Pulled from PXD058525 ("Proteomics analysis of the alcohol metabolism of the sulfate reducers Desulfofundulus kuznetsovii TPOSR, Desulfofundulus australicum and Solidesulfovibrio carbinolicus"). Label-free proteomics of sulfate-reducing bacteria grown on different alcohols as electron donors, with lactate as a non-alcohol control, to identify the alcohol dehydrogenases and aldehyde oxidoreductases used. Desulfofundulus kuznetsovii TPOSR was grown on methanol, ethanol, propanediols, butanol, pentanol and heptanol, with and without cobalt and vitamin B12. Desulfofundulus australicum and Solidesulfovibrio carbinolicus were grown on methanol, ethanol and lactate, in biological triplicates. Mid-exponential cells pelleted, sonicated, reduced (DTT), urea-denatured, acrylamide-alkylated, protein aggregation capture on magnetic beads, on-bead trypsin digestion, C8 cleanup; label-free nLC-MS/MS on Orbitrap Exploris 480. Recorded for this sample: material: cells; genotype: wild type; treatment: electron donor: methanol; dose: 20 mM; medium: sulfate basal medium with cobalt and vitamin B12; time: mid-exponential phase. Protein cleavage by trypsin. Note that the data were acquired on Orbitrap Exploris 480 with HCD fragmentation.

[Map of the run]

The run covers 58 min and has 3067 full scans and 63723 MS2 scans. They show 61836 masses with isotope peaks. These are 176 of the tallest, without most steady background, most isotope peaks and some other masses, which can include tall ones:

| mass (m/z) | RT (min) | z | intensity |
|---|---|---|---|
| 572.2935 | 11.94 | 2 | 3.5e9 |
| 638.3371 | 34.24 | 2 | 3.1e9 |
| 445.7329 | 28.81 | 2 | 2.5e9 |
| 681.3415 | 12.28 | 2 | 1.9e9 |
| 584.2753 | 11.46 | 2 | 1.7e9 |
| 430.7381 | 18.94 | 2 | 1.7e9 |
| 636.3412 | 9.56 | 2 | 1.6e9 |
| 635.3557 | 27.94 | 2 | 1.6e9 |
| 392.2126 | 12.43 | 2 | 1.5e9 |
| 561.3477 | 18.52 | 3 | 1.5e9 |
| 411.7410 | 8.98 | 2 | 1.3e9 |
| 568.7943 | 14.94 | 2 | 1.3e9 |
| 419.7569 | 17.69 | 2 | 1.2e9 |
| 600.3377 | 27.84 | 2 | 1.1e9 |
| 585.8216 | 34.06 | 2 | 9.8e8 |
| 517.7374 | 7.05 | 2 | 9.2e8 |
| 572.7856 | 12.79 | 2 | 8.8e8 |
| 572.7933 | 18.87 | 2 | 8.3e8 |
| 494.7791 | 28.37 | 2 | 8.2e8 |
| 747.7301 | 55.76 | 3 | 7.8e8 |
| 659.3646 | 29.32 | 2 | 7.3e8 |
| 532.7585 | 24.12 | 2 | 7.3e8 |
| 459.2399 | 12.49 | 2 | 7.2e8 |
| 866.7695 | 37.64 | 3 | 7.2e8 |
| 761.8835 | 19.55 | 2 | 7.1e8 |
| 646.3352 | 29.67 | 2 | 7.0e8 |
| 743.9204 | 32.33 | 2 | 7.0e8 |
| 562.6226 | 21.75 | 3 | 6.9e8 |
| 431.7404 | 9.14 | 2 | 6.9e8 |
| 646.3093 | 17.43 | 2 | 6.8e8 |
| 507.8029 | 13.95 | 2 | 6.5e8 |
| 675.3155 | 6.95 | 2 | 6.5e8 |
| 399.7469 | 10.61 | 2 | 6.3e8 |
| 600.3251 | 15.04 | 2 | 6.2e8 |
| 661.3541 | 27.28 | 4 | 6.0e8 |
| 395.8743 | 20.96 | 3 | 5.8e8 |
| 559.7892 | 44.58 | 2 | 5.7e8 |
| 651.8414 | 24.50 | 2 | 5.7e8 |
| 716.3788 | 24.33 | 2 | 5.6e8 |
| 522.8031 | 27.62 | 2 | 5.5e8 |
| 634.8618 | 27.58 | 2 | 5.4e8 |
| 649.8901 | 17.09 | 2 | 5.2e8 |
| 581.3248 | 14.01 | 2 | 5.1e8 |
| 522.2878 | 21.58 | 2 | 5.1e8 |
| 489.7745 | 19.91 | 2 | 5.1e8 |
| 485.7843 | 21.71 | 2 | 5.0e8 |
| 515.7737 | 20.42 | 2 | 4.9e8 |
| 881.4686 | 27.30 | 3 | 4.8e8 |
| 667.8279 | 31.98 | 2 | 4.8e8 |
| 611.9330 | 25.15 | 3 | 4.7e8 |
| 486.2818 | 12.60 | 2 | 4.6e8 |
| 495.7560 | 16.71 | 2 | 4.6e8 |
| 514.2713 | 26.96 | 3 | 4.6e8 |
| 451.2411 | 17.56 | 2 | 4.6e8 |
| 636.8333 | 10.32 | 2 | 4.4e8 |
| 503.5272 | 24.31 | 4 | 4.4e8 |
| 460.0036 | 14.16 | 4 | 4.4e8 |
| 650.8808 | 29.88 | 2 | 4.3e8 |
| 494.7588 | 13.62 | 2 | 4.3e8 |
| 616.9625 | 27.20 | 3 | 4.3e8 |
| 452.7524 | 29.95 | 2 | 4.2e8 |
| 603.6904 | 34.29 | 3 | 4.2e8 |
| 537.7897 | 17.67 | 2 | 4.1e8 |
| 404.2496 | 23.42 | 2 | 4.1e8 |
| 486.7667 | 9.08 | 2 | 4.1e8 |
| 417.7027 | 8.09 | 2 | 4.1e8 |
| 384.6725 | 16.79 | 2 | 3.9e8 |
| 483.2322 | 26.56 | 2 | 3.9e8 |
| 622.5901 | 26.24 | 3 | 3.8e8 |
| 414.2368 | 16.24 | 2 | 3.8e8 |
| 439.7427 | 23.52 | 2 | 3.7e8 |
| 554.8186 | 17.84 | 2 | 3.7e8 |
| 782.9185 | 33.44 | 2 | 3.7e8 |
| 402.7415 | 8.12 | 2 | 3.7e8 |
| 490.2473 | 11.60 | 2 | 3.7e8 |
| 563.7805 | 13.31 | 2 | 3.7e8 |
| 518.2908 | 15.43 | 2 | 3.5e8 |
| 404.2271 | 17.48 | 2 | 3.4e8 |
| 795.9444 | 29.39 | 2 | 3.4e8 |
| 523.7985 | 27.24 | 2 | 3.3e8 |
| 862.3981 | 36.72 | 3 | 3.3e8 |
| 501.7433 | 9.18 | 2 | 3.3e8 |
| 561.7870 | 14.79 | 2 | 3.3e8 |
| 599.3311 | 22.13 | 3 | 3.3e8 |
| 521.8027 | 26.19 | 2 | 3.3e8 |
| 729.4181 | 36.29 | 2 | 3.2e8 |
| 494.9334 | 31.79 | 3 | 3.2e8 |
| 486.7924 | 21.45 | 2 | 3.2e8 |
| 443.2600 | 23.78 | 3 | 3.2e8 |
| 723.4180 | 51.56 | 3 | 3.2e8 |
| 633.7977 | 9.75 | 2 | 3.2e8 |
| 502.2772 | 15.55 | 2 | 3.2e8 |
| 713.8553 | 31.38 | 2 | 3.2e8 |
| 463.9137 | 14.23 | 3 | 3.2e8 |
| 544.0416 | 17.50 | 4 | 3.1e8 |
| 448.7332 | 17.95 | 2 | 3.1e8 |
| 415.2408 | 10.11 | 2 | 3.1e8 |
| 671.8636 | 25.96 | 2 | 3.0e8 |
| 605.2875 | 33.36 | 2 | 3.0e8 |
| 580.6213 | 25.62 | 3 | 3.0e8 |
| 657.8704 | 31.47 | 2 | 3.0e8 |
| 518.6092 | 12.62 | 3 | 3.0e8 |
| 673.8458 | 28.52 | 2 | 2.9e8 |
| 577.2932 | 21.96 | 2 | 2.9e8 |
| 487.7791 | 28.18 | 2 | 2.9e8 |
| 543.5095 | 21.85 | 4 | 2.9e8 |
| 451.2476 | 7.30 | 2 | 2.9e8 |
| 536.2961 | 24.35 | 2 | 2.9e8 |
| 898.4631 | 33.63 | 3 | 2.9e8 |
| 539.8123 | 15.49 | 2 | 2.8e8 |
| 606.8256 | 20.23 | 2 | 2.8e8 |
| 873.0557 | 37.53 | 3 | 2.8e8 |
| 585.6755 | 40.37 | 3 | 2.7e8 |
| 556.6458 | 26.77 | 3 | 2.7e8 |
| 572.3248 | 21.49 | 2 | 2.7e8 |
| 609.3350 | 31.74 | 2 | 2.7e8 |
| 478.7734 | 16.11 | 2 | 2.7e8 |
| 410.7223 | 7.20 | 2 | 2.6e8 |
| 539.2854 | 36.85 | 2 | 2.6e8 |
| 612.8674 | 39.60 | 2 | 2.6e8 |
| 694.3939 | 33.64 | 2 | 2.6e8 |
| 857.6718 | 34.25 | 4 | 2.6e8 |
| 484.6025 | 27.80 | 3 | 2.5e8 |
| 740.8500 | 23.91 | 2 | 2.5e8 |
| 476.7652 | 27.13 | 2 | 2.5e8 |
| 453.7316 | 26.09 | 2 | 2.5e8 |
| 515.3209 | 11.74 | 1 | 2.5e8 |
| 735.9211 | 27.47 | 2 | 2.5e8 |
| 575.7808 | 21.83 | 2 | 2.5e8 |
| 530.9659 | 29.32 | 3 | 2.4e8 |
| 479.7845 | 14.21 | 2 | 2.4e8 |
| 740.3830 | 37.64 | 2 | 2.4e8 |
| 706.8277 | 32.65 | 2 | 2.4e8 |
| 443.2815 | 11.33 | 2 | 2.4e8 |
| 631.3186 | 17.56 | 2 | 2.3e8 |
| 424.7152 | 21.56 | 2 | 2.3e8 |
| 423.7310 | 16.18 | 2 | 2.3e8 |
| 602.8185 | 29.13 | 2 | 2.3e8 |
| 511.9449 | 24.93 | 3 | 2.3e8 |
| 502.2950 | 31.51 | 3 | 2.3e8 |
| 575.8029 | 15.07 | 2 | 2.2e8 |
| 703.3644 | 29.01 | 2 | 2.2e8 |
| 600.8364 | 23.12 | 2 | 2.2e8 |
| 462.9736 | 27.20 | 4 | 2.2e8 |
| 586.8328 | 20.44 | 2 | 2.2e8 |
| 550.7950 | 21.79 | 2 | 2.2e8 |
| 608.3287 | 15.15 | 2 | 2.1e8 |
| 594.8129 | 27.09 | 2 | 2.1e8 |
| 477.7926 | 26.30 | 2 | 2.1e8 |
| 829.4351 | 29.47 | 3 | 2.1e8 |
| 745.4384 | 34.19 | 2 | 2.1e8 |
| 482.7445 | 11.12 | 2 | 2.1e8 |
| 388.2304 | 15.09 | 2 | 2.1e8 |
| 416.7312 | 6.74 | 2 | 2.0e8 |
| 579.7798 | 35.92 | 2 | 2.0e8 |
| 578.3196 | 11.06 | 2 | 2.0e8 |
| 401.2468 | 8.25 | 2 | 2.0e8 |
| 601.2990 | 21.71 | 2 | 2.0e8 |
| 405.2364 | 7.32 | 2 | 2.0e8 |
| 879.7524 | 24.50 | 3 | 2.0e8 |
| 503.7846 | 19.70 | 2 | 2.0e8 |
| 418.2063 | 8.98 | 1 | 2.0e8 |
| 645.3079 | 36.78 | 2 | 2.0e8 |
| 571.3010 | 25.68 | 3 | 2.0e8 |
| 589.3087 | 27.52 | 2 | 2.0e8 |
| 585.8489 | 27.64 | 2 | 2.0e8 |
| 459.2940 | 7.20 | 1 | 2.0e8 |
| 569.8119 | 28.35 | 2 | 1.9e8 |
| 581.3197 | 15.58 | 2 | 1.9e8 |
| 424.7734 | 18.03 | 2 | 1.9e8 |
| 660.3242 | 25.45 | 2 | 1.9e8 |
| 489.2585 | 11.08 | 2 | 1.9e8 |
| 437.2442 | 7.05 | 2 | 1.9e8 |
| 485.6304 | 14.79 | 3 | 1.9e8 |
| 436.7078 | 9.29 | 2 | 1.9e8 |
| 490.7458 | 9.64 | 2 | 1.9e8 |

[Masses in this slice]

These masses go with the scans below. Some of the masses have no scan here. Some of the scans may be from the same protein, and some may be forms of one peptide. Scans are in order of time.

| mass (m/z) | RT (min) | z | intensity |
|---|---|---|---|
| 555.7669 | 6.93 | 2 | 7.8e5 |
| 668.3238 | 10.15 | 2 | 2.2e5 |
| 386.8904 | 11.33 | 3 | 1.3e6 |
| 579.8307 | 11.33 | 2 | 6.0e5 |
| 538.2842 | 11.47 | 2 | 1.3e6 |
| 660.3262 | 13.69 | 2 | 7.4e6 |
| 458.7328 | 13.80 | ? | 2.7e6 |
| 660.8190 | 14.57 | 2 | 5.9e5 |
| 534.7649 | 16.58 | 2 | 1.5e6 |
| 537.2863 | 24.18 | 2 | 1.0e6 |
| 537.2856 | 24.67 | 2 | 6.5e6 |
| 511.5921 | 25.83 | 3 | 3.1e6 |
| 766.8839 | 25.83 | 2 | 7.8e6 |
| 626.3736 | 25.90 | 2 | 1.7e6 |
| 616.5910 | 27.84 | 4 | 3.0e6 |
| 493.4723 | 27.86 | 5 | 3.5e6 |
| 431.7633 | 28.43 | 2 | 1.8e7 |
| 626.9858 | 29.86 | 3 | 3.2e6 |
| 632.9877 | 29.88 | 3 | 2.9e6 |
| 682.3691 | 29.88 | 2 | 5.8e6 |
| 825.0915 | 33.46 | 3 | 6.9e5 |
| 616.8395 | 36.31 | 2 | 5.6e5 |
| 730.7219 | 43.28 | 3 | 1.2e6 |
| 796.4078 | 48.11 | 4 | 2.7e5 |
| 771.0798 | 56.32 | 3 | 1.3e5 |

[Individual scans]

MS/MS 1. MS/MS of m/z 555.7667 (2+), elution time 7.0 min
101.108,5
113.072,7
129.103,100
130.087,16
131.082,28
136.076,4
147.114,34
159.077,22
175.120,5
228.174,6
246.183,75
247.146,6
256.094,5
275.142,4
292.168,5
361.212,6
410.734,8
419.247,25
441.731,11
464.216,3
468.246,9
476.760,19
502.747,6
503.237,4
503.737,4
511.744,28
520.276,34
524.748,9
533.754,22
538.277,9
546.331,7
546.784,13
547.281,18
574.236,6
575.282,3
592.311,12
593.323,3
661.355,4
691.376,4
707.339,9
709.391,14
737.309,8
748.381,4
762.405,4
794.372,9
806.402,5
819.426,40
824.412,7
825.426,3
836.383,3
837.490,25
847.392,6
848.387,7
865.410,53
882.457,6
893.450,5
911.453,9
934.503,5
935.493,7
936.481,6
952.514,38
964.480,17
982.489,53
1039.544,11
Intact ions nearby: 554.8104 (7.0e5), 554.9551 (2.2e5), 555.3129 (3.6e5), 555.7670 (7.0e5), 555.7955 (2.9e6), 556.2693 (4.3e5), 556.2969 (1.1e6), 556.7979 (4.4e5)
Best match: unknown

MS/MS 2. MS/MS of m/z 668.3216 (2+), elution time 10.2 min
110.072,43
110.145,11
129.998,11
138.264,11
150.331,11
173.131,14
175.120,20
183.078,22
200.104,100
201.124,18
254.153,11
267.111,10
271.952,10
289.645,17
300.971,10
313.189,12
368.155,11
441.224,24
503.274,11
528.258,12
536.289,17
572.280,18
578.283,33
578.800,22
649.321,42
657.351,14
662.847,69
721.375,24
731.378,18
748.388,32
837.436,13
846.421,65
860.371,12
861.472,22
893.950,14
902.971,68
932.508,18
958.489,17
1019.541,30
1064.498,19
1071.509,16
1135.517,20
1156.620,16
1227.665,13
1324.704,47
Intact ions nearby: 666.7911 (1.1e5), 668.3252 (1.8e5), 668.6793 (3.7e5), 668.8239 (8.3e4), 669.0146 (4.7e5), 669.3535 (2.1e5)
Best match: VTADNNGQIM[Oxidation]TR [high]
Matched peaks: a(2) 173.131 | y(1) 175.120 | b(2) 201.124 | b(3)-H2O 254.153 | y(4) 536.289 | y(6) 721.375 | y(9) 1064.498 | y(10) 1135.517
Further peaks fit a co-eluting peptide: AQLTEHPAHSALVAHHER (3+, m/z 668.68): b(2) 200.104 | b(3) 313.189 | y(3) 441.224 | y(4) 578.283 | y(5) 649.321 | y(6) 748.388 | y(7) 861.472 | y(8) 932.508 | y(9) 1019.541 | y(12) 1324.704

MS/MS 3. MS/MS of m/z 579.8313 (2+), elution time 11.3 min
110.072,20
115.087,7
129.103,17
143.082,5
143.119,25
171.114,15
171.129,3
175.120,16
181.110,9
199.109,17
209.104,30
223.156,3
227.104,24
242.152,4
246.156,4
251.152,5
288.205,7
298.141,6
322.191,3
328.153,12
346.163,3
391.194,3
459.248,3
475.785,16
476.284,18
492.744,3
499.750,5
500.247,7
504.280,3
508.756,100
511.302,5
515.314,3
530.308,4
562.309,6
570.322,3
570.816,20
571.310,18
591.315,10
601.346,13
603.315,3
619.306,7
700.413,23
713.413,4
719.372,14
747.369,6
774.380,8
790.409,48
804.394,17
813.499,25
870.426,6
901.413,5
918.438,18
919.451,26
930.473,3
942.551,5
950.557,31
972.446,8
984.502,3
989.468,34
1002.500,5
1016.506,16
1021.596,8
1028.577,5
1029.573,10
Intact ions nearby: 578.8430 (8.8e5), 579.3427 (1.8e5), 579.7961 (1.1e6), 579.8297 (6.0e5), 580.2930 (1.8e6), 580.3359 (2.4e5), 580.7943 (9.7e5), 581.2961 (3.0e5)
Best match: HAHLVANIQR [very high]
Matched peaks: H immonium 110.072 | y(1) 175.120 | a(2) 181.110 | b(2) 209.104 | internal AHL 322.191 | b(3)-H2O 328.153 | b(3) 346.163 | b(4) 459.248 | y(8)^2+ 475.785 | y(8)^2+ isotope 476.284 | y(9)^2+ 511.302 | y(4) 530.308 | y(5) 601.346 | y(6) 700.413 | y(7) 813.499 | y(8) 950.557 | y(9) 1021.596

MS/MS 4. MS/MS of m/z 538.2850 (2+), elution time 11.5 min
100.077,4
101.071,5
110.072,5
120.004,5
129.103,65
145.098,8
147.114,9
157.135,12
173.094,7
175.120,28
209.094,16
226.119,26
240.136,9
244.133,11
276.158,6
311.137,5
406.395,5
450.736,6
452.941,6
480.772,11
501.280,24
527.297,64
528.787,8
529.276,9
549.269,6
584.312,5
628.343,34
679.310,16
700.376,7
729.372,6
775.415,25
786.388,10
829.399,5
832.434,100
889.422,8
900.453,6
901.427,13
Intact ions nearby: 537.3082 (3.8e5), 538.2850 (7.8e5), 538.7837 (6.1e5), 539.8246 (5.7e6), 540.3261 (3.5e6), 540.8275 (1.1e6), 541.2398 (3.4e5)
Best match: DKGFTPSPAR [very high]
Matched peaks: y(1) 175.120 | b(2)-H2O 226.119 | b(2) 244.133 | y(9)^2+ 480.772 | y(5) 527.297 | precursor-H2O^2+ 529.276 | b(5) 549.269 | y(6) 628.343 | y(7) 775.415 | y(8) 832.434

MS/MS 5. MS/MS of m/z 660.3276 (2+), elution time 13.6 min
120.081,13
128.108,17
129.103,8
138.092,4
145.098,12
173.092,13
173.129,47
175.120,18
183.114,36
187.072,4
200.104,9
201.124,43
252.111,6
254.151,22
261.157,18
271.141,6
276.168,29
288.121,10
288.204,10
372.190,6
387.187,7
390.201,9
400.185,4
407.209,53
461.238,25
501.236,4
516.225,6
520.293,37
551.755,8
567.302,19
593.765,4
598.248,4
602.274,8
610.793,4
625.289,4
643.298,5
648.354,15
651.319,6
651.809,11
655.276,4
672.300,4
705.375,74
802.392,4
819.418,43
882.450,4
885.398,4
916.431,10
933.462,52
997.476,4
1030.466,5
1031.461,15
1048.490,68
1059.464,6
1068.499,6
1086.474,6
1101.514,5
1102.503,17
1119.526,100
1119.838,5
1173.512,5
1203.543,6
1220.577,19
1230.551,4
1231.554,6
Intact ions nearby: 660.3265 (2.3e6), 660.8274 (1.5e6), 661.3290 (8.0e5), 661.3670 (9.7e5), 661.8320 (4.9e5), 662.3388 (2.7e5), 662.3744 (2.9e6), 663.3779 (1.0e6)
Compared with scan 2, the neutral mass is about 15.99 Da lighter. Recurring here: scan 2's b(2) and y(1). Moved by the same mass: that scan's y(4) to 520.293, y(6) to 705.375, y(9) to 1048.490, y(10) to 1119.526.
Best match: VTADNNGQIMTR [very high]
Matched peaks: internal TA-CO 145.098 | internal TA 173.092 | a(2) 173.129 | y(1) 175.120 | b(2)-H2O 183.114 | internal AD 187.072 | b(2) 201.124 | b(3)-H2O 254.151 | y(2) 276.168 | internal TAD 288.121 | b(4) 387.187 | y(3) 407.209 | b(5) 501.236 | y(4) 520.293 | y(10)-NH3^2+ 551.755 | b(6)-NH3 598.248 | y(11)-NH3^2+ 602.274 | y(11)^2+ 610.793 | y(5) 648.354 | precursor-H2O^2+ 651.319 | precursor-NH3^2+ 651.809 | b(7)-NH3 655.276 | b(7) 672.300 | y(6) 705.375 | y(7)-NH3 802.392 | y(7) 819.418 | y(8)-NH3 916.431 | y(8) 933.462 | y(9)-NH3 1031.461 | y(9) 1048.490 | y(10)-H2O 1101.514 | y(10)-NH3 1102.503 | y(10) 1119.526 | y(11)-NH3 1203.543 | y(11) 1220.577

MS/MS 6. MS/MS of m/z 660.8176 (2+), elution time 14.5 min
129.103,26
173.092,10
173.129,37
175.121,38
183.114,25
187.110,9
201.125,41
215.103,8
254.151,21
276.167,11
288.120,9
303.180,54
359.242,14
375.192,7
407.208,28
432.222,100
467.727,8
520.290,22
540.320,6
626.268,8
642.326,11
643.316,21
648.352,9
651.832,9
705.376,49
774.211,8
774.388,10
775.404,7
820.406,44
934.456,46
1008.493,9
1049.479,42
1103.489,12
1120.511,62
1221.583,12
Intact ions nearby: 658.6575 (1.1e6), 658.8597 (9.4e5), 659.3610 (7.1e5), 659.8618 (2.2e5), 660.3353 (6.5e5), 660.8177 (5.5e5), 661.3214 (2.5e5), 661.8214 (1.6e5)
Against scan 5, this peptide measures about 0.98 Da heavier. Recurring here: that scan's b(2), y(1), y(2), y(3), y(4), y(5) and y(6). Moved by the same mass: scan 5's y(7) to 820.406, y(8) to 934.456, y(9) to 1049.479, y(10) to 1120.511, y(11) to 1221.583.
Best match: VTADNN[Deamidated]GQIMTR [very high]
Matched peaks: internal TA 173.092 | a(2) 173.129 | y(1) 175.121 | b(2)-H2O 183.114 | b(2) 201.125 | b(3)-H2O 254.151 | y(2) 276.167 | internal TAD 288.120 | y(3) 407.208 | y(8)^2+ 467.727 | y(4) 520.290 | y(5) 648.352 | y(6) 705.376 | y(7) 820.406 | y(8) 934.456 | y(9) 1049.479 | y(10)-NH3 1103.489 | y(10) 1120.511 | y(11) 1221.583

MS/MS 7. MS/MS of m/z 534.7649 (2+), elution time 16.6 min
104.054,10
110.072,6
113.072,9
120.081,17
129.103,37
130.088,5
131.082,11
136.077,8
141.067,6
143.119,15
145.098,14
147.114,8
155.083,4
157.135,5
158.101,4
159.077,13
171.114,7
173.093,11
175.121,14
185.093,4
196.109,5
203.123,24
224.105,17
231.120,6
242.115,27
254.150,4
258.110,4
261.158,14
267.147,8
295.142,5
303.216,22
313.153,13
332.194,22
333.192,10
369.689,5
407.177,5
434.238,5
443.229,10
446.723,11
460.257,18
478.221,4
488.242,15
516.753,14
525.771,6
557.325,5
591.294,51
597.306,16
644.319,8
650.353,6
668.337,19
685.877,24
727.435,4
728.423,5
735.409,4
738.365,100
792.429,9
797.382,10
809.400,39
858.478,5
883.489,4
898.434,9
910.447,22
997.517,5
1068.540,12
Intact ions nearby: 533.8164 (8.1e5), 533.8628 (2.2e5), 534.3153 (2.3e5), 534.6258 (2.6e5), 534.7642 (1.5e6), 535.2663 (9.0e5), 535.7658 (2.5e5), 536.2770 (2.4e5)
Best match: GTTAFMQAGGK [very high]
Matched peaks: M immonium 104.054 | F immonium 120.081 | y(1)-H2O 129.103 | y(1)-NH3 130.088 | a(2) 131.082 | b(2)-H2O 141.067 | internal TA-CO 145.098 | y(1) 147.114 | internal TA-H2O 155.083 | b(2) 159.077 | internal TA 173.093 | b(3)-H2O 242.115 | y(3) 261.158 | b(4)-H2O 313.153 | y(4) 332.194 | y(7)^2+ 369.689 | internal FMQ 407.177 | y(5)-NH3 443.229 | y(9)-H2O^2+ 446.723 | y(5) 460.257 | y(6) 591.294 | y(7) 738.365 | y(8) 809.400 | y(9) 910.447
Further peaks fit a co-eluting peptide: GLTEAYTTGR (2+, m/z 534.77): b(2) 171.114 | y(1) 175.121 | y(3) 333.192 | y(4) 434.238 | y(5) 597.306 | y(6) 668.337 | y(7) 797.382 | y(8) 898.434

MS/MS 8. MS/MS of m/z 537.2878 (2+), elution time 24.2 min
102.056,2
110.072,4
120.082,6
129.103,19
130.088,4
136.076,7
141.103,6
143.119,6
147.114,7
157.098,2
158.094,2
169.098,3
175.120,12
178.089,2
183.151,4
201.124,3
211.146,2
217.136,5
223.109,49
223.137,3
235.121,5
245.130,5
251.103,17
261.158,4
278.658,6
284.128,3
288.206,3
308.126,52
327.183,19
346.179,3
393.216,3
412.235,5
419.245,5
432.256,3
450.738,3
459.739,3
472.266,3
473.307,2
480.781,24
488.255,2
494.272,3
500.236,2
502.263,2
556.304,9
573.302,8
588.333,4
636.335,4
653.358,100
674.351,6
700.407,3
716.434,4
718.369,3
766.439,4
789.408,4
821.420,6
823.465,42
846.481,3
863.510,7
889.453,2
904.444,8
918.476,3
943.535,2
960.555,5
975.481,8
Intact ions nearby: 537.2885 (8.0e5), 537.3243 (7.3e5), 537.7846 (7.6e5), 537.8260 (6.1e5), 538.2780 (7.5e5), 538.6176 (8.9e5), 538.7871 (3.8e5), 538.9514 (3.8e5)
Best match: SYGLPHMLR [very high]
Matched peaks: H immonium 110.072 | Y immonium 136.076 | y(1)-NH3 158.094 | y(1) 175.120 | a(2) 223.109 | internal PH 235.121 | b(2) 251.103 | y(4)^2+ 278.658 | y(2) 288.206 | b(3) 308.126 | y(5)^2+ 327.183 | y(7)^2+ 412.235 | y(3) 419.245 | y(4) 556.304 | y(5)-NH3 636.335 | y(5) 653.358 | y(6) 766.439 | y(7) 823.465
Further peaks fit a co-eluting peptide: LPFKDVLNK (2+, m/z 537.32): y(1) 147.114 | b(2) 211.146 | y(2) 261.158 | y(4) 473.307 | b(6) 700.407 | y(6) 716.434 | y(8) 960.555

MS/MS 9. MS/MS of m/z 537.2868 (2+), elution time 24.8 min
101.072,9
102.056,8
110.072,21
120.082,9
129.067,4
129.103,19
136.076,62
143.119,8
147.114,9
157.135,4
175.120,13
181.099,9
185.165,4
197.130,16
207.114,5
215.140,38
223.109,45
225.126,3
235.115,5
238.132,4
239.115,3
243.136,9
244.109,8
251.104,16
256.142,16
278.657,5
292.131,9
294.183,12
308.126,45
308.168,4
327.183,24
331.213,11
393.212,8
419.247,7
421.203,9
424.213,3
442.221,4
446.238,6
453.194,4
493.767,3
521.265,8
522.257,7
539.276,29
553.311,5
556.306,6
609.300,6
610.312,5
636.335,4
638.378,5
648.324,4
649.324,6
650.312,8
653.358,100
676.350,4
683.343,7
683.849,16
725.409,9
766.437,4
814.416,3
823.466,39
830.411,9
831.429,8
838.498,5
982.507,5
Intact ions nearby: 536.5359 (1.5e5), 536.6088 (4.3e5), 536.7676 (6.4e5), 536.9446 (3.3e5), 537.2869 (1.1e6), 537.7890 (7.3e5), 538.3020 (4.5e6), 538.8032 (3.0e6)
The same precursor as scan 8. Shared peaks include that scan's y(1), y(3), y(4), y(4)^2+, y(5), y(5)^2+, y(6) and y(7).
Best match: SYGLPHMLR [very high]
Matched peaks: H immonium 110.072 | Y immonium 136.076 | y(1) 175.120 | a(2) 223.109 | b(2) 251.104 | y(4)^2+ 278.657 | b(3) 308.126 | y(5)^2+ 327.183 | y(3) 419.247 | y(8)^2+ 493.767 | y(4)-NH3 539.276 | y(4) 556.306 | y(5)-NH3 636.335 | y(5) 653.358 | y(6) 766.437 | y(7) 823.466

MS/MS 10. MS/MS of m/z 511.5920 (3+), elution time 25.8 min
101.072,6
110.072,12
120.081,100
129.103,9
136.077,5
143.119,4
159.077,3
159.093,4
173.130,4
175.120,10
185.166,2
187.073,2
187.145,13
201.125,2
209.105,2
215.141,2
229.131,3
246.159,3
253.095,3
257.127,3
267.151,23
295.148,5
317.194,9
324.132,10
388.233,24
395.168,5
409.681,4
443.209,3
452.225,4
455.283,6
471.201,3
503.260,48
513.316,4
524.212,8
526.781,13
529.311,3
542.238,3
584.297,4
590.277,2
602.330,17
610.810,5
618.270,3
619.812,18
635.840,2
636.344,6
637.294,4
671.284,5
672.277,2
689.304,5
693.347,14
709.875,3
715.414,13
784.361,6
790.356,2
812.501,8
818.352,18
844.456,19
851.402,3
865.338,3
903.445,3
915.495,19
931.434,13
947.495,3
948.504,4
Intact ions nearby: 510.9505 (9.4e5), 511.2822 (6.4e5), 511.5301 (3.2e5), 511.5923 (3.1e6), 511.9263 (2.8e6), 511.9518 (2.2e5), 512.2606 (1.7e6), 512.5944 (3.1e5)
Best match: FFADHAELVDAAAR [very high]
Matched peaks: H immonium 110.072 | F immonium 120.081 | internal AD-CO 159.077 | y(1) 175.120 | internal AD 187.073 | internal HA 209.105 | y(2)-NH3 229.131 | y(2) 246.159 | internal DH 253.095 | a(2) 267.151 | b(2) 295.148 | y(3) 317.194 | internal ADH 324.132 | y(4) 388.233 | internal ADHA 395.168 | b(7)^2+ 409.681 | internal FADH 471.201 | y(5) 503.260 | y(10)^2+ 526.781 | y(11)^2+ 584.297 | a(5) 590.277 | y(6) 602.330 | y(12)-H2O^2+ 610.810 | b(5) 618.270 | y(12)^2+ 619.812 | b(6) 689.304 | y(13)^2+ 693.347 | y(7) 715.414 | a(7) 790.356 | b(7) 818.352 | y(8) 844.456 | a(8) 903.445 | y(9) 915.495 | b(8) 931.434

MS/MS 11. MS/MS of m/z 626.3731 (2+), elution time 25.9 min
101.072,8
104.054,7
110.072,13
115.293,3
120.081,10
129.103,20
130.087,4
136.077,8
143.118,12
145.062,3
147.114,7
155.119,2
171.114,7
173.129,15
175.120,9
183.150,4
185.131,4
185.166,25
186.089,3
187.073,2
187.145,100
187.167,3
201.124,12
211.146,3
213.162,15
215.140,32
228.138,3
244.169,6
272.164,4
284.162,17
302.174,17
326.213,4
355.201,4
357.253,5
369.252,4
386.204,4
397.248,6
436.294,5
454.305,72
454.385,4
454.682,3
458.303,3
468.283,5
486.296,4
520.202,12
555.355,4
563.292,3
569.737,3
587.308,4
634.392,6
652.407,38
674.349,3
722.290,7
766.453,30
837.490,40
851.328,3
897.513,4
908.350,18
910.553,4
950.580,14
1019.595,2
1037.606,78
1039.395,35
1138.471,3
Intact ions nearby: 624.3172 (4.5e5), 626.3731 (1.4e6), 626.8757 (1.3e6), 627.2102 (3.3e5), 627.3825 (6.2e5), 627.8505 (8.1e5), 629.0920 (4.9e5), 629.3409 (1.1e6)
Best match: TLSLANPTPPIK [very high]
Matched peaks: y(1)-H2O 129.103 | y(1)-NH3 130.087 | y(1) 147.114 | internal LS-CO 173.129 | internal PI-CO 183.150 | internal LA 185.131 | internal AN 186.089 | a(2) 187.145 | internal LS 201.124 | internal PI 211.146 | b(2) 215.140 | internal SLA 272.164 | b(3)-H2O 284.162 | b(3) 302.174 | y(3) 357.253 | internal SLAN 386.204 | b(4)-H2O 397.248 | y(4)-H2O 436.294 | y(4) 454.305 | a(5) 458.303 | b(5)-H2O 468.283 | b(5) 486.296 | y(5) 555.355 | y(6)-H2O 634.392 | y(6) 652.407 | y(7) 766.453 | y(8) 837.490 | y(9) 950.580 | y(10)-H2O 1019.595 | y(10) 1037.606

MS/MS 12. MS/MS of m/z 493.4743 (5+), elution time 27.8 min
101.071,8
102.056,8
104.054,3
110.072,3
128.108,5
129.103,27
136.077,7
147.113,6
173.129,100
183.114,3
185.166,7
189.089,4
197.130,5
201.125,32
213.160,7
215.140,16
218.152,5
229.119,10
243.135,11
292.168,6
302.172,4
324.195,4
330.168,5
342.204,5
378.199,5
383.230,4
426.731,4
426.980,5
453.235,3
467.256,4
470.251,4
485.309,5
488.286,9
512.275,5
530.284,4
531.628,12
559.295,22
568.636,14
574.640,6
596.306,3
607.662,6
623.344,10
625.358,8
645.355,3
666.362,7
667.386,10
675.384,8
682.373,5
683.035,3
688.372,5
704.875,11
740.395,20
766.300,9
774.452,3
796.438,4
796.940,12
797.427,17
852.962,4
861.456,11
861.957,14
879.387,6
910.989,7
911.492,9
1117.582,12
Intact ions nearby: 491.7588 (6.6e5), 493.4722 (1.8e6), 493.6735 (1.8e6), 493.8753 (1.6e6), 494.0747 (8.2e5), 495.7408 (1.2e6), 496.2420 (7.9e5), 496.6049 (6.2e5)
Best match: TVTVELVELAYKPSHEGAHLAAK [very high]
Matched peaks: E immonium 102.056 | H immonium 110.072 | y(1)-H2O 129.103 | Y immonium 136.077 | y(1) 147.113 | a(2) 173.129 | b(2)-H2O 183.114 | internal LV-CO 185.166 | b(2) 201.125 | internal LV 213.160 | internal EL-CO 215.140 | y(2) 218.152 | internal VE 229.119 | internal EL 243.135 | internal YK 292.168 | b(3) 302.172 | internal VEL-H2O 324.195 | internal TVE 330.168 | internal VEL 342.204 | b(4)-H2O 383.230 | y(9)^2+ 467.256 | y(13)^3+ 470.251 | b(5)-H2O 512.275 | b(5) 530.284 | y(15)^3+ 531.628 | y(11)^2+ 559.295 | y(16)^3+ 574.640 | y(17)^3+ 607.662 | y(12)^2+ 623.344 | b(6)-H2O 625.358 | y(18)^3+ 645.355 | y(7) 667.386 | y(19)^3+ 688.372 | y(13)^2+ 704.875 | y(14)^2+ 740.395 | y(8) 796.438 | y(15)^2+ 796.940 | y(16)^2+ 861.456 | y(16)^2+ isotope 861.957 | y(17)^2+ 910.989 | y(17)^2+ isotope 911.492 | y(11) 1117.582

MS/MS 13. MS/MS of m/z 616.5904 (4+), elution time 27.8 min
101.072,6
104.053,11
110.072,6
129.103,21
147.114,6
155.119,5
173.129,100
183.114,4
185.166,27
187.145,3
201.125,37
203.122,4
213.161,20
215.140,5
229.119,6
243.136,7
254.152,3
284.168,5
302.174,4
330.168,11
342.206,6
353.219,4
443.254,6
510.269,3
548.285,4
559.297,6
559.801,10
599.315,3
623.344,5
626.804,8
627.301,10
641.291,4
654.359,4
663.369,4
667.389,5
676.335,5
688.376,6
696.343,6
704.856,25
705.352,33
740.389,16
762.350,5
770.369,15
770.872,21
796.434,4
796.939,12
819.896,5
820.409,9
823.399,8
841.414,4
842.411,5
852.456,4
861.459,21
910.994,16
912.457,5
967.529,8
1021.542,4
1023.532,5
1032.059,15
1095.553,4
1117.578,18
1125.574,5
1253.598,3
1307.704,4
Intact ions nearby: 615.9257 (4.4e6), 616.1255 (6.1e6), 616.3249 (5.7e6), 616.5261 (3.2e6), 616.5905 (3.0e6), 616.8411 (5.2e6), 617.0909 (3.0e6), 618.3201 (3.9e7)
The same neutral mass as scan 12, in a different charge state and at about the same time. The peaks in common include scan 12's y(11), y(11)^2+, y(12)^2+, y(14)^2+, y(15)^2+, y(16)^2+, y(17)^2+ and y(19)^3+.
Best match: TVTVELVELAYKPSHEGAHLAAK [very high]
Matched peaks: H immonium 110.072 | y(1)-H2O 129.103 | y(1) 147.114 | a(2) 173.129 | b(2)-H2O 183.114 | internal LV-CO 185.166 | b(2) 201.125 | internal LV 213.161 | internal EL-CO 215.140 | internal VE 229.119 | internal EL 243.136 | b(3) 302.174 | internal TVE 330.168 | internal VEL 342.206 | internal TVEL 443.254 | y(11)^2+ 559.297 | y(12)^2+ 623.344 | y(7) 667.389 | y(19)^3+ 688.376 | y(14)^2+ 740.389 | y(8) 796.434 | y(15)^2+ 796.939 | y(16)-H2O^2+ 852.456 | y(16)^2+ 861.459 | y(17)^2+ 910.994 | y(18)^2+ 967.529 | y(19)-NH3^2+ 1023.532 | y(19)^2+ 1032.059 | y(11) 1117.578

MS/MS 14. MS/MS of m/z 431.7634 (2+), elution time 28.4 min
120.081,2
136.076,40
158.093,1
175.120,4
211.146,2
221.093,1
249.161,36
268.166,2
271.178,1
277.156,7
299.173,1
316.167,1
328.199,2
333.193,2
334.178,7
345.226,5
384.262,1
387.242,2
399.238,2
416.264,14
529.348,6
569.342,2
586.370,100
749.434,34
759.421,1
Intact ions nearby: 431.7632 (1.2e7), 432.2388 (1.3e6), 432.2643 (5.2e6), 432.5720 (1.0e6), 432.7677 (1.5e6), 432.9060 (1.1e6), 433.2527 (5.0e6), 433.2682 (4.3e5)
Best match: LYGLAGLR [very high]
Matched peaks: Y immonium 136.076 | y(1)-NH3 158.093 | y(1) 175.120 | internal YG 221.093 | a(2) 249.161 | y(2)-NH3 271.178 | b(2) 277.156 | internal GLAG 299.173 | b(3)-H2O 316.167 | y(3)-NH3 328.199 | b(3) 334.178 | y(3) 345.226 | y(4)-NH3 399.238 | y(4) 416.264 | y(5) 529.348 | y(6)-NH3 569.342 | y(6) 586.370 | y(7) 749.434

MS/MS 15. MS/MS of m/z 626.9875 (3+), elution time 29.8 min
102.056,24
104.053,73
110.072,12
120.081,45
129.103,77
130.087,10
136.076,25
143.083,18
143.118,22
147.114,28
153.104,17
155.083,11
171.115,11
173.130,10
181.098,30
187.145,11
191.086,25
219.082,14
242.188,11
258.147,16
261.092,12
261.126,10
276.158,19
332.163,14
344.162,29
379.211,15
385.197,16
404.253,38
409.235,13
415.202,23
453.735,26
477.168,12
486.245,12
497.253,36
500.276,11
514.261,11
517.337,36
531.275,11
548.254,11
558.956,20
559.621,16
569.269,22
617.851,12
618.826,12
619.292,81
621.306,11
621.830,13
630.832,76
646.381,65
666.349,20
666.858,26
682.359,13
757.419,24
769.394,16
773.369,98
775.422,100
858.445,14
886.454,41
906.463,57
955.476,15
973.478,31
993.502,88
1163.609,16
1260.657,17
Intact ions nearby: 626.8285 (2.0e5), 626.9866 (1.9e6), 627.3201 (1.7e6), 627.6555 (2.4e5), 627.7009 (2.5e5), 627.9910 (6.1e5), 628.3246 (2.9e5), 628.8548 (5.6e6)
Best match: GFT[Dehydrated]PYAPGLSMEEIKEK [high]
Matched peaks: E immonium 102.056 | M immonium 104.053 | F immonium 120.081 | y(1)-H2O 129.103 | y(1)-NH3 130.087 | Y immonium 136.076 | internal GL-CO 143.118 | y(1) 147.114 | internal T[Dehydrated]P-CO 153.104 | internal PG 155.083 | internal GL 171.115 | internal T[Dehydrated]P 181.098 | internal SM-CO 191.086 | internal SM 219.082 | internal IK 242.188 | y(2)-H2O 258.147 | internal ME 261.092 | internal PY 261.126 | y(2) 276.158 | internal PYA 332.163 | internal T[Dehydrated]PY 344.162 | y(6)-H2O^2+ 379.211 | b(4) 385.197 | y(3) 404.253 | internal T[Dehydrated]PYA 415.202 | y(7)^2+ 453.735 | internal SMEE 477.168 | y(8)^2+ 497.253 | internal EEIK 500.276 | y(4) 517.337 | y(14)^3+ 531.275 | b(5) 548.254 | y(15)^3+ 558.956 | b(6) 619.292 | precursor-NH3^3+ 621.306 | y(11)-H2O^2+ 621.830 | y(11)^2+ 630.832 | y(5) 646.381 | y(12)^2+ 666.349 | y(6)-H2O 757.419 | b(8) 773.369 | y(6) 775.422 | b(9) 886.454 | y(7) 906.463 | b(10)-H2O 955.476 | b(10) 973.478 | y(8) 993.502 | y(10) 1163.609 | y(11) 1260.657

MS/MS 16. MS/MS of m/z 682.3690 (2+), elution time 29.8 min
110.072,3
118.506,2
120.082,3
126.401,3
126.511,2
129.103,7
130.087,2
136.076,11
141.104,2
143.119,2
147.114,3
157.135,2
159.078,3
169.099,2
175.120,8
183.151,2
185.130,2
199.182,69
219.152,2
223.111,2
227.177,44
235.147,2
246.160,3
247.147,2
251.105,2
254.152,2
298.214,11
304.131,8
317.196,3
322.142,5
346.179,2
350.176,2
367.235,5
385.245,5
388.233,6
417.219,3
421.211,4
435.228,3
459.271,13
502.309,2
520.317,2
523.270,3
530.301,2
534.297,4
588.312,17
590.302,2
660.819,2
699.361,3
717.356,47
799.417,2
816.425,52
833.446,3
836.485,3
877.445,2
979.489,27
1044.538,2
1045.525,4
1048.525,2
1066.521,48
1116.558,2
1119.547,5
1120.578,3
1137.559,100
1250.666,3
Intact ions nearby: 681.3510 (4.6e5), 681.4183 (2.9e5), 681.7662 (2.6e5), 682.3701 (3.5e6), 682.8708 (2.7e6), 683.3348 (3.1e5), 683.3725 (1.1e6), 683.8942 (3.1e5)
Best match: LIASYVEEAAAAR [very high]
Matched peaks: Y immonium 136.076 | internal IA-CO 157.135 | internal AS 159.078 | y(1) 175.120 | internal IA 185.130 | a(2) 199.182 | internal SY-CO 223.111 | b(2) 227.177 | y(2) 246.160 | internal SY 251.105 | b(3) 298.214 | internal ASY-H2O 304.131 | y(3) 317.196 | internal ASY 322.142 | y(7)-H2O^2+ 350.176 | b(4)-H2O 367.235 | b(4) 385.245 | y(4) 388.233 | internal ASYV 421.211 | internal IASY 435.228 | y(5) 459.271 | b(5)-H2O 530.301 | y(6) 588.312 | y(7) 717.356 | y(8) 816.425 | y(9) 979.489 | y(10) 1066.521 | y(11)-H2O 1119.547 | y(11) 1137.559

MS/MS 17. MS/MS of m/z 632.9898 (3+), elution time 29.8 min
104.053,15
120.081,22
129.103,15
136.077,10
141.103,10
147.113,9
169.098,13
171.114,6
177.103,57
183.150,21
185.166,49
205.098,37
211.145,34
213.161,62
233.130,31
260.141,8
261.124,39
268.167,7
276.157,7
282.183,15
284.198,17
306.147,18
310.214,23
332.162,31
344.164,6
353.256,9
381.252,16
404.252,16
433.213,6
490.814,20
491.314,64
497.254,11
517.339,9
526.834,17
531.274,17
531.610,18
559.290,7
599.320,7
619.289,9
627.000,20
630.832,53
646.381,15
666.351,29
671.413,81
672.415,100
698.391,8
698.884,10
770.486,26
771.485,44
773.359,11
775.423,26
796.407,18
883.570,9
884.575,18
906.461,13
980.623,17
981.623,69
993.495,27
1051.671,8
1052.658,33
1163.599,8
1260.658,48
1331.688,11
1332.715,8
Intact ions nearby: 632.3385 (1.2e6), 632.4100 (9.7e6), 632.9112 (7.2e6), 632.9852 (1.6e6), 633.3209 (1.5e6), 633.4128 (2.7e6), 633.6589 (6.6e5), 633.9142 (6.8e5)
Relative to scan 15, this peptide measures about 18.01 Da heavier. Shared peaks include scan 15's y(7), y(8), y(8)^2+, y(10), y(11), y(11)^2+, y(12)^2+ and y(14)^3+.
Best match: GFTPYAPGLSMEEIKEK [very high]
Matched peaks: M immonium 104.053 | F immonium 120.081 | y(1)-H2O 129.103 | Y immonium 136.077 | y(1) 147.113 | a(2) 177.103 | b(2) 205.098 | internal PGL 268.167 | y(2) 276.157 | b(3) 306.147 | internal PYA 332.162 | y(3) 404.252 | internal TPYA 433.213 | y(8)^2+ 497.254 | y(4) 517.339 | y(14)^3+ 531.274 | y(14)^3+ isotope 531.610 | internal PYAPGL 599.320 | b(6)-H2O 619.289 | y(11)^2+ 630.832 | y(5) 646.381 | y(12)^2+ 666.351 | b(8)-H2O 773.359 | y(6) 775.423 | y(14)^2+ 796.407 | y(7) 906.461 | y(8) 993.495 | y(10) 1163.599 | y(11) 1260.658 | y(12) 1331.688
Further peaks fit a co-eluting peptide: LVAPIVPAVASVK (2+, m/z 632.41): b(2) 213.161 | b(3) 284.198 | b(4) 381.252 | y(7) 671.413 | y(8) 770.486 | y(9) 883.570 | y(10) 980.623

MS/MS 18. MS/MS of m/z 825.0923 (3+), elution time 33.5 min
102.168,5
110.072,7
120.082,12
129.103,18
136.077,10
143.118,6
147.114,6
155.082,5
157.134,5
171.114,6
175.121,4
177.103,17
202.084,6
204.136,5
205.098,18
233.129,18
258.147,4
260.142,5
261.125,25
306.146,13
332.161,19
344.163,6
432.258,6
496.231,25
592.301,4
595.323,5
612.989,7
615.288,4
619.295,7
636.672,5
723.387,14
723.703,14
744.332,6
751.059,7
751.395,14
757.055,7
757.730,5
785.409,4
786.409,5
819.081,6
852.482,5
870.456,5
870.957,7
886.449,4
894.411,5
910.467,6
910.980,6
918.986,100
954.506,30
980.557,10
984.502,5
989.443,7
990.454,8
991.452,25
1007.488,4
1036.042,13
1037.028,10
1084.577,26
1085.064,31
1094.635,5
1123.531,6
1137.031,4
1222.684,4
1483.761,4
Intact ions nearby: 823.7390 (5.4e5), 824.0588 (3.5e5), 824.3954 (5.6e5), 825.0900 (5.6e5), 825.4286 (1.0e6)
Compared with scan 17, the neutral mass is about 576.31 Da heavier. Recurring here: that scan's b(2) and b(3). Shifted by that mass, divided by the ion's charge: scan 17's y(3) to 980.557 (y(8) here), y(5) to 1222.684 (y(10) here), y(8)^2+ to 785.409 (y(13)^2+ here), y(11)^2+ to 918.986 (y(16)^2+ here), y(12)^2+ to 954.506 (y(17)^2+ here).
Best match: GFTPYAPGLSMEEIKEKYGLSR [very high]
Matched peaks: F immonium 120.082 | Y immonium 136.077 | internal GL-CO 143.118 | internal PG 155.082 | internal GL 171.114 | y(1) 175.121 | a(2) 177.103 | b(2) 205.098 | internal PY-CO 233.129 | internal KE 258.147 | internal PY 261.125 | b(3) 306.146 | internal PYA 332.161 | y(4) 432.258 | y(5) 595.323 | internal PGLSME 615.288 | b(6)-H2O 619.295 | y(13)^2+ 785.409 | precursor-H2O^3+ 819.081 | y(15)^2+ 870.456 | y(15)^2+ isotope 870.957 | b(9)-H2O 886.449 | y(16)-NH3^2+ 910.467 | y(16)^2+ 918.986 | y(17)^2+ 954.506 | y(8) 980.557 | y(18)^2+ 1036.042 | y(10) 1222.684

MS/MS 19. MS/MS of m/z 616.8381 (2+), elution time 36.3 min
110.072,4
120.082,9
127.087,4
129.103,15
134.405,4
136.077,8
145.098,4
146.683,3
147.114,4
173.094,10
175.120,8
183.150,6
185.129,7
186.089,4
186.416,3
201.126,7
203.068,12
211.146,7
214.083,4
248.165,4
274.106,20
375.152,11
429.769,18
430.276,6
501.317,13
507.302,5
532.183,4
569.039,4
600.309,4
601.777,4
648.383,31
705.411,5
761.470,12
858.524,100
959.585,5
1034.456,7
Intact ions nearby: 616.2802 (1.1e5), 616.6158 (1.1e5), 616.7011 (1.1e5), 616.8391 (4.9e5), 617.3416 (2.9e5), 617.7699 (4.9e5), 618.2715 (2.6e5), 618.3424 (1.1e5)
Best match: SDATPLFAALAR [very high]
Matched peaks: F immonium 120.082 | internal AT-CO 145.098 | internal AT 173.094 | y(1) 175.120 | internal PL-CO 183.150 | internal AL 185.129 | b(2) 203.068 | internal PL 211.146 | b(3) 274.106 | b(4) 375.152 | y(8)^2+ 429.769 | y(4) 430.276 | y(5) 501.317 | y(10)-NH3^2+ 507.302 | y(6) 648.383 | y(7) 761.470 | y(8) 858.524 | y(9) 959.585

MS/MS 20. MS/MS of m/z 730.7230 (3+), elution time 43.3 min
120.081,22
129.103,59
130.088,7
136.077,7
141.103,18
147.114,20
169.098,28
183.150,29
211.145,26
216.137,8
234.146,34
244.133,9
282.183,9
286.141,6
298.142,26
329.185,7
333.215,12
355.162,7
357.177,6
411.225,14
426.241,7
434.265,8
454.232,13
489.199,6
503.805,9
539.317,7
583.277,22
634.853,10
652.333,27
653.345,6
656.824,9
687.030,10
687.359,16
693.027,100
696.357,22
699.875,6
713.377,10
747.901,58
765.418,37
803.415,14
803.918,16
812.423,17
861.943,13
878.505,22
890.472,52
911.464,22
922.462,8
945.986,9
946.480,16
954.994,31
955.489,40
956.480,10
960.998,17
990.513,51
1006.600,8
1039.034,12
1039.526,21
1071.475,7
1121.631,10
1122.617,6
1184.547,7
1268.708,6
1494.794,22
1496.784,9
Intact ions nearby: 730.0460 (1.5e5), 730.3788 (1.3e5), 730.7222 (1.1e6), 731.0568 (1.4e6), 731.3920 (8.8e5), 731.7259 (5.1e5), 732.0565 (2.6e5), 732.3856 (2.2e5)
Best match: LPAEGVEPEFDKLLSMTVSK [very high]
Matched peaks: F immonium 120.081 | y(1)-H2O 129.103 | y(1)-NH3 130.088 | internal PA-CO 141.103 | y(1) 147.114 | internal PA 169.098 | a(2) 183.150 | b(2) 211.145 | y(2)-H2O 216.137 | y(2) 234.146 | internal DK 244.133 | b(3) 282.183 | internal EGV 286.141 | internal PAE 298.142 | y(3) 333.215 | internal PAEG 355.162 | internal AEGV 357.177 | b(4) 411.225 | y(4) 434.265 | internal PAEGV 454.232 | internal PEFD 489.199 | y(9)^2+ 503.805 | internal PAEGVE 583.277 | y(11)^2+ 634.853 | y(6) 652.333 | b(12)^2+ 656.824 | y(19)^3+ 693.027 | b(7) 696.357 | b(13)^2+ 713.377 | y(13)^2+ 747.901 | y(7) 765.418 | y(14)-H2O^2+ 803.415 | y(14)-NH3^2+ 803.918 | y(14)^2+ 812.423 | y(15)^2+ 861.943 | y(8) 878.505 | y(16)^2+ 890.472 | b(9) 922.462 | y(17)-H2O^2+ 945.986 | y(17)-NH3^2+ 946.480 | y(17)^2+ 954.994 | y(17)^2+ isotope 955.489 | y(18)^2+ 990.513 | y(9) 1006.600 | y(19)^2+ 1039.034 | y(19)^2+ isotope 1039.526 | y(10) 1121.631 | b(11) 1184.547 | y(11) 1268.708 | y(13) 1494.794

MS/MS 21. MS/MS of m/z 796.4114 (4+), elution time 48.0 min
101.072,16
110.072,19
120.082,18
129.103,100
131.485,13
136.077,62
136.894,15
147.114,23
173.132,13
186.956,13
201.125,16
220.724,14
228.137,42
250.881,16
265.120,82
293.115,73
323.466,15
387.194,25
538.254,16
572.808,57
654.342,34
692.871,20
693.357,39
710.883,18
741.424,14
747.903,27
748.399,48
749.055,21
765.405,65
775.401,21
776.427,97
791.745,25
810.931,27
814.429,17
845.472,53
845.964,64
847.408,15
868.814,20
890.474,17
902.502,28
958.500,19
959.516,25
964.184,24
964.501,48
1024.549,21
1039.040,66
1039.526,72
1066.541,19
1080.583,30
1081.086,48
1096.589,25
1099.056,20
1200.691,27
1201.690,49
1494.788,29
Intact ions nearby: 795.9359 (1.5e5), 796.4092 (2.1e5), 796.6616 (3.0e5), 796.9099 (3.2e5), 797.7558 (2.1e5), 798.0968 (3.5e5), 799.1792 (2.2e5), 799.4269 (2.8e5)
Against scan 20, the neutral mass is about 992.47 Da heavier. Shared peaks include that scan's y(1), y(7), y(13), y(13)^2+, y(16)^2+ and y(19)^2+.
Best match: YEADTVWKLPAEGVEPEFDKLLSMTVSK [low]
Matched peaks: F immonium 120.082 | y(1)-H2O 129.103 | Y immonium 136.077 | y(1) 147.114 | a(2) 265.120 | b(2) 293.115 | b(12)-H2O^2+ 693.357 | y(13)^2+ 747.903 | y(7)-NH3 748.399 | y(7) 765.405 | y(16)^2+ 890.474 | y(26)^3+ 964.184 | y(19)^2+ 1039.040 | y(13) 1494.788

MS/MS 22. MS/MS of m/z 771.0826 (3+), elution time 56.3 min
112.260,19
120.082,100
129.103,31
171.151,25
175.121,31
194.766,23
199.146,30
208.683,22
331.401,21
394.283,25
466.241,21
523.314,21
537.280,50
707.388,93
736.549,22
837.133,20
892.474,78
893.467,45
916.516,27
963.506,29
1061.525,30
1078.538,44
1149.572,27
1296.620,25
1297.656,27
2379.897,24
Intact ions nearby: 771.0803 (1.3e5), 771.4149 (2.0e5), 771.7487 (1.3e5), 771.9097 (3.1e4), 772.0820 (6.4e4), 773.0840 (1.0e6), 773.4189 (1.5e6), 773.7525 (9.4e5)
Best match: VVTLGAIFDVFADAGQGLAQYR [very high]
Matched peaks: F immonium 120.082 | a(2) 171.151 | y(1) 175.121 | b(2) 199.146 | y(3) 466.241 | b(6)-H2O 523.314 | y(4) 537.280 | y(6) 707.388 | y(8) 892.474 | b(9) 916.516 | y(9) 963.506 | y(10)-NH3 1061.525 | y(10) 1078.538 | y(11) 1149.572 | y(12) 1296.620

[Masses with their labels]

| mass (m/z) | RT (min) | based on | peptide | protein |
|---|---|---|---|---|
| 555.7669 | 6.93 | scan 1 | unknown | - |
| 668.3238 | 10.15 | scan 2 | VTADNNGQIM[Oxidation]TR | Lipoprotein (A0A4P6I4T0) |
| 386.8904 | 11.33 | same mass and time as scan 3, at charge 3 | HAHLVANIQR | Bifunctional cobalt-precorrin-7 (C(5))-methyltransferase/cobalt-precorrin-6B (C(15))-methyltransferase (A0A4P6HN48) |
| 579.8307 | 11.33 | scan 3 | HAHLVANIQR | Bifunctional cobalt-precorrin-7 (C(5))-methyltransferase/cobalt-precorrin-6B (C(15))-methyltransferase (A0A4P6HN48) |
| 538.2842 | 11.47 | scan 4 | DKGFTPSPAR | Lipoprotein (A0A4P6I4T0) |
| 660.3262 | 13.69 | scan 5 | VTADNNGQIMTR | Lipoprotein (A0A4P6I4T0) |
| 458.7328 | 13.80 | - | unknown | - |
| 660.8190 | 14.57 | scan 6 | VTADNN[Deamidated]GQIMTR | Lipoprotein (A0A4P6I4T0) |
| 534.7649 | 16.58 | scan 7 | GTTAFMQAGGK | DNA mismatch repair protein MutT (A0A4P6HGN0) |
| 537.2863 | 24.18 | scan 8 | SYGLPHMLR | hisC |
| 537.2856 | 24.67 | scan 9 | SYGLPHMLR | hisC |
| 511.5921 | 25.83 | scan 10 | FFADHAELVDAAAR | gmhA |
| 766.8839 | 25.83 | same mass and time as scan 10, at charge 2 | FFADHAELVDAAAR | gmhA |
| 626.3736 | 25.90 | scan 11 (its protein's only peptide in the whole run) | TLSLANPTPPIK | Anti-sigma factor antagonist (A0A4P6HP68) (rests on one peptide) |
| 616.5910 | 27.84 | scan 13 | TVTVELVELAYKPSHEGAHLAAK | Lipoprotein (A0A4P6I4T0) |
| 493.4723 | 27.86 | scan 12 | TVTVELVELAYKPSHEGAHLAAK | Lipoprotein (A0A4P6I4T0) |
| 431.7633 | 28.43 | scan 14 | LYGLAGLR | hisC |
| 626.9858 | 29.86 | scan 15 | GFT[Dehydrated]PYAPGLSMEEIKEK | hisC |
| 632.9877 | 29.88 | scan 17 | GFTPYAPGLSMEEIKEK | hisC |
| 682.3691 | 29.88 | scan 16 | LIASYVEEAAAAR | gmhA |
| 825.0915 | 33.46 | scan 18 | GFTPYAPGLSMEEIKEKYGLSR | hisC |
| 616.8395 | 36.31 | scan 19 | SDATPLFAALAR | Bifunctional cobalt-precorrin-7 (C(5))-methyltransferase/cobalt-precorrin-6B (C(15))-methyltransferase (A0A4P6HN48) |
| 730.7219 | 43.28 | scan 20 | LPAEGVEPEFDKLLSMTVSK | Lipoprotein (A0A4P6I4T0) |
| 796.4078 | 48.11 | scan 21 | YEADTVWKLPAEGVEPEFDKLLSMTVSK (uncertain) | Lipoprotein (A0A4P6I4T0), if the peptide is right |
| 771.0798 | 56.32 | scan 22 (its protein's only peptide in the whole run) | VVTLGAIFDVFADAGQGLAQYR | Anti-sigma factor antagonist (A0A4V0YQH4) (rests on one peptide) |

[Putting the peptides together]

- Scans 2, 4, 5, 6, 12, 13 and 20: 4 peptides of Lipoprotein (C3Y92_17900, A0A4P6I4T0, Solidesulfovibrio carbinolicus). These scans cover residues 99-108, 114-136, 143-154 and 164-183 of its 209 residues. Scan 21 may belong here too.
- Scans 3 and 19: 2 peptides of Bifunctional cobalt-precorrin-7 (C(5))-methyltransferase/cobalt-precorrin-6B (C(15))-methyltransferase (C3Y92_15110, A0A4P6HN48, Solidesulfovibrio carbinolicus). These scans cover residues 134-145 and 290-299 of its 412 residues.
- Scans 8, 9, 14, 15, 17 and 18: 4 peptides of Histidinol-phosphate aminotransferase (hisC, A0A4P6HH18, Solidesulfovibrio carbinolicus). These scans cover residues 13-34, 229-236 and 337-345 of its 369 residues.
- Scans 10 and 16: 2 peptides of Phosphoheptose isomerase (gmhA, A0A4P6I450, Solidesulfovibrio carbinolicus). These scans cover residues 8-20 and 23-36 of its 204 residues.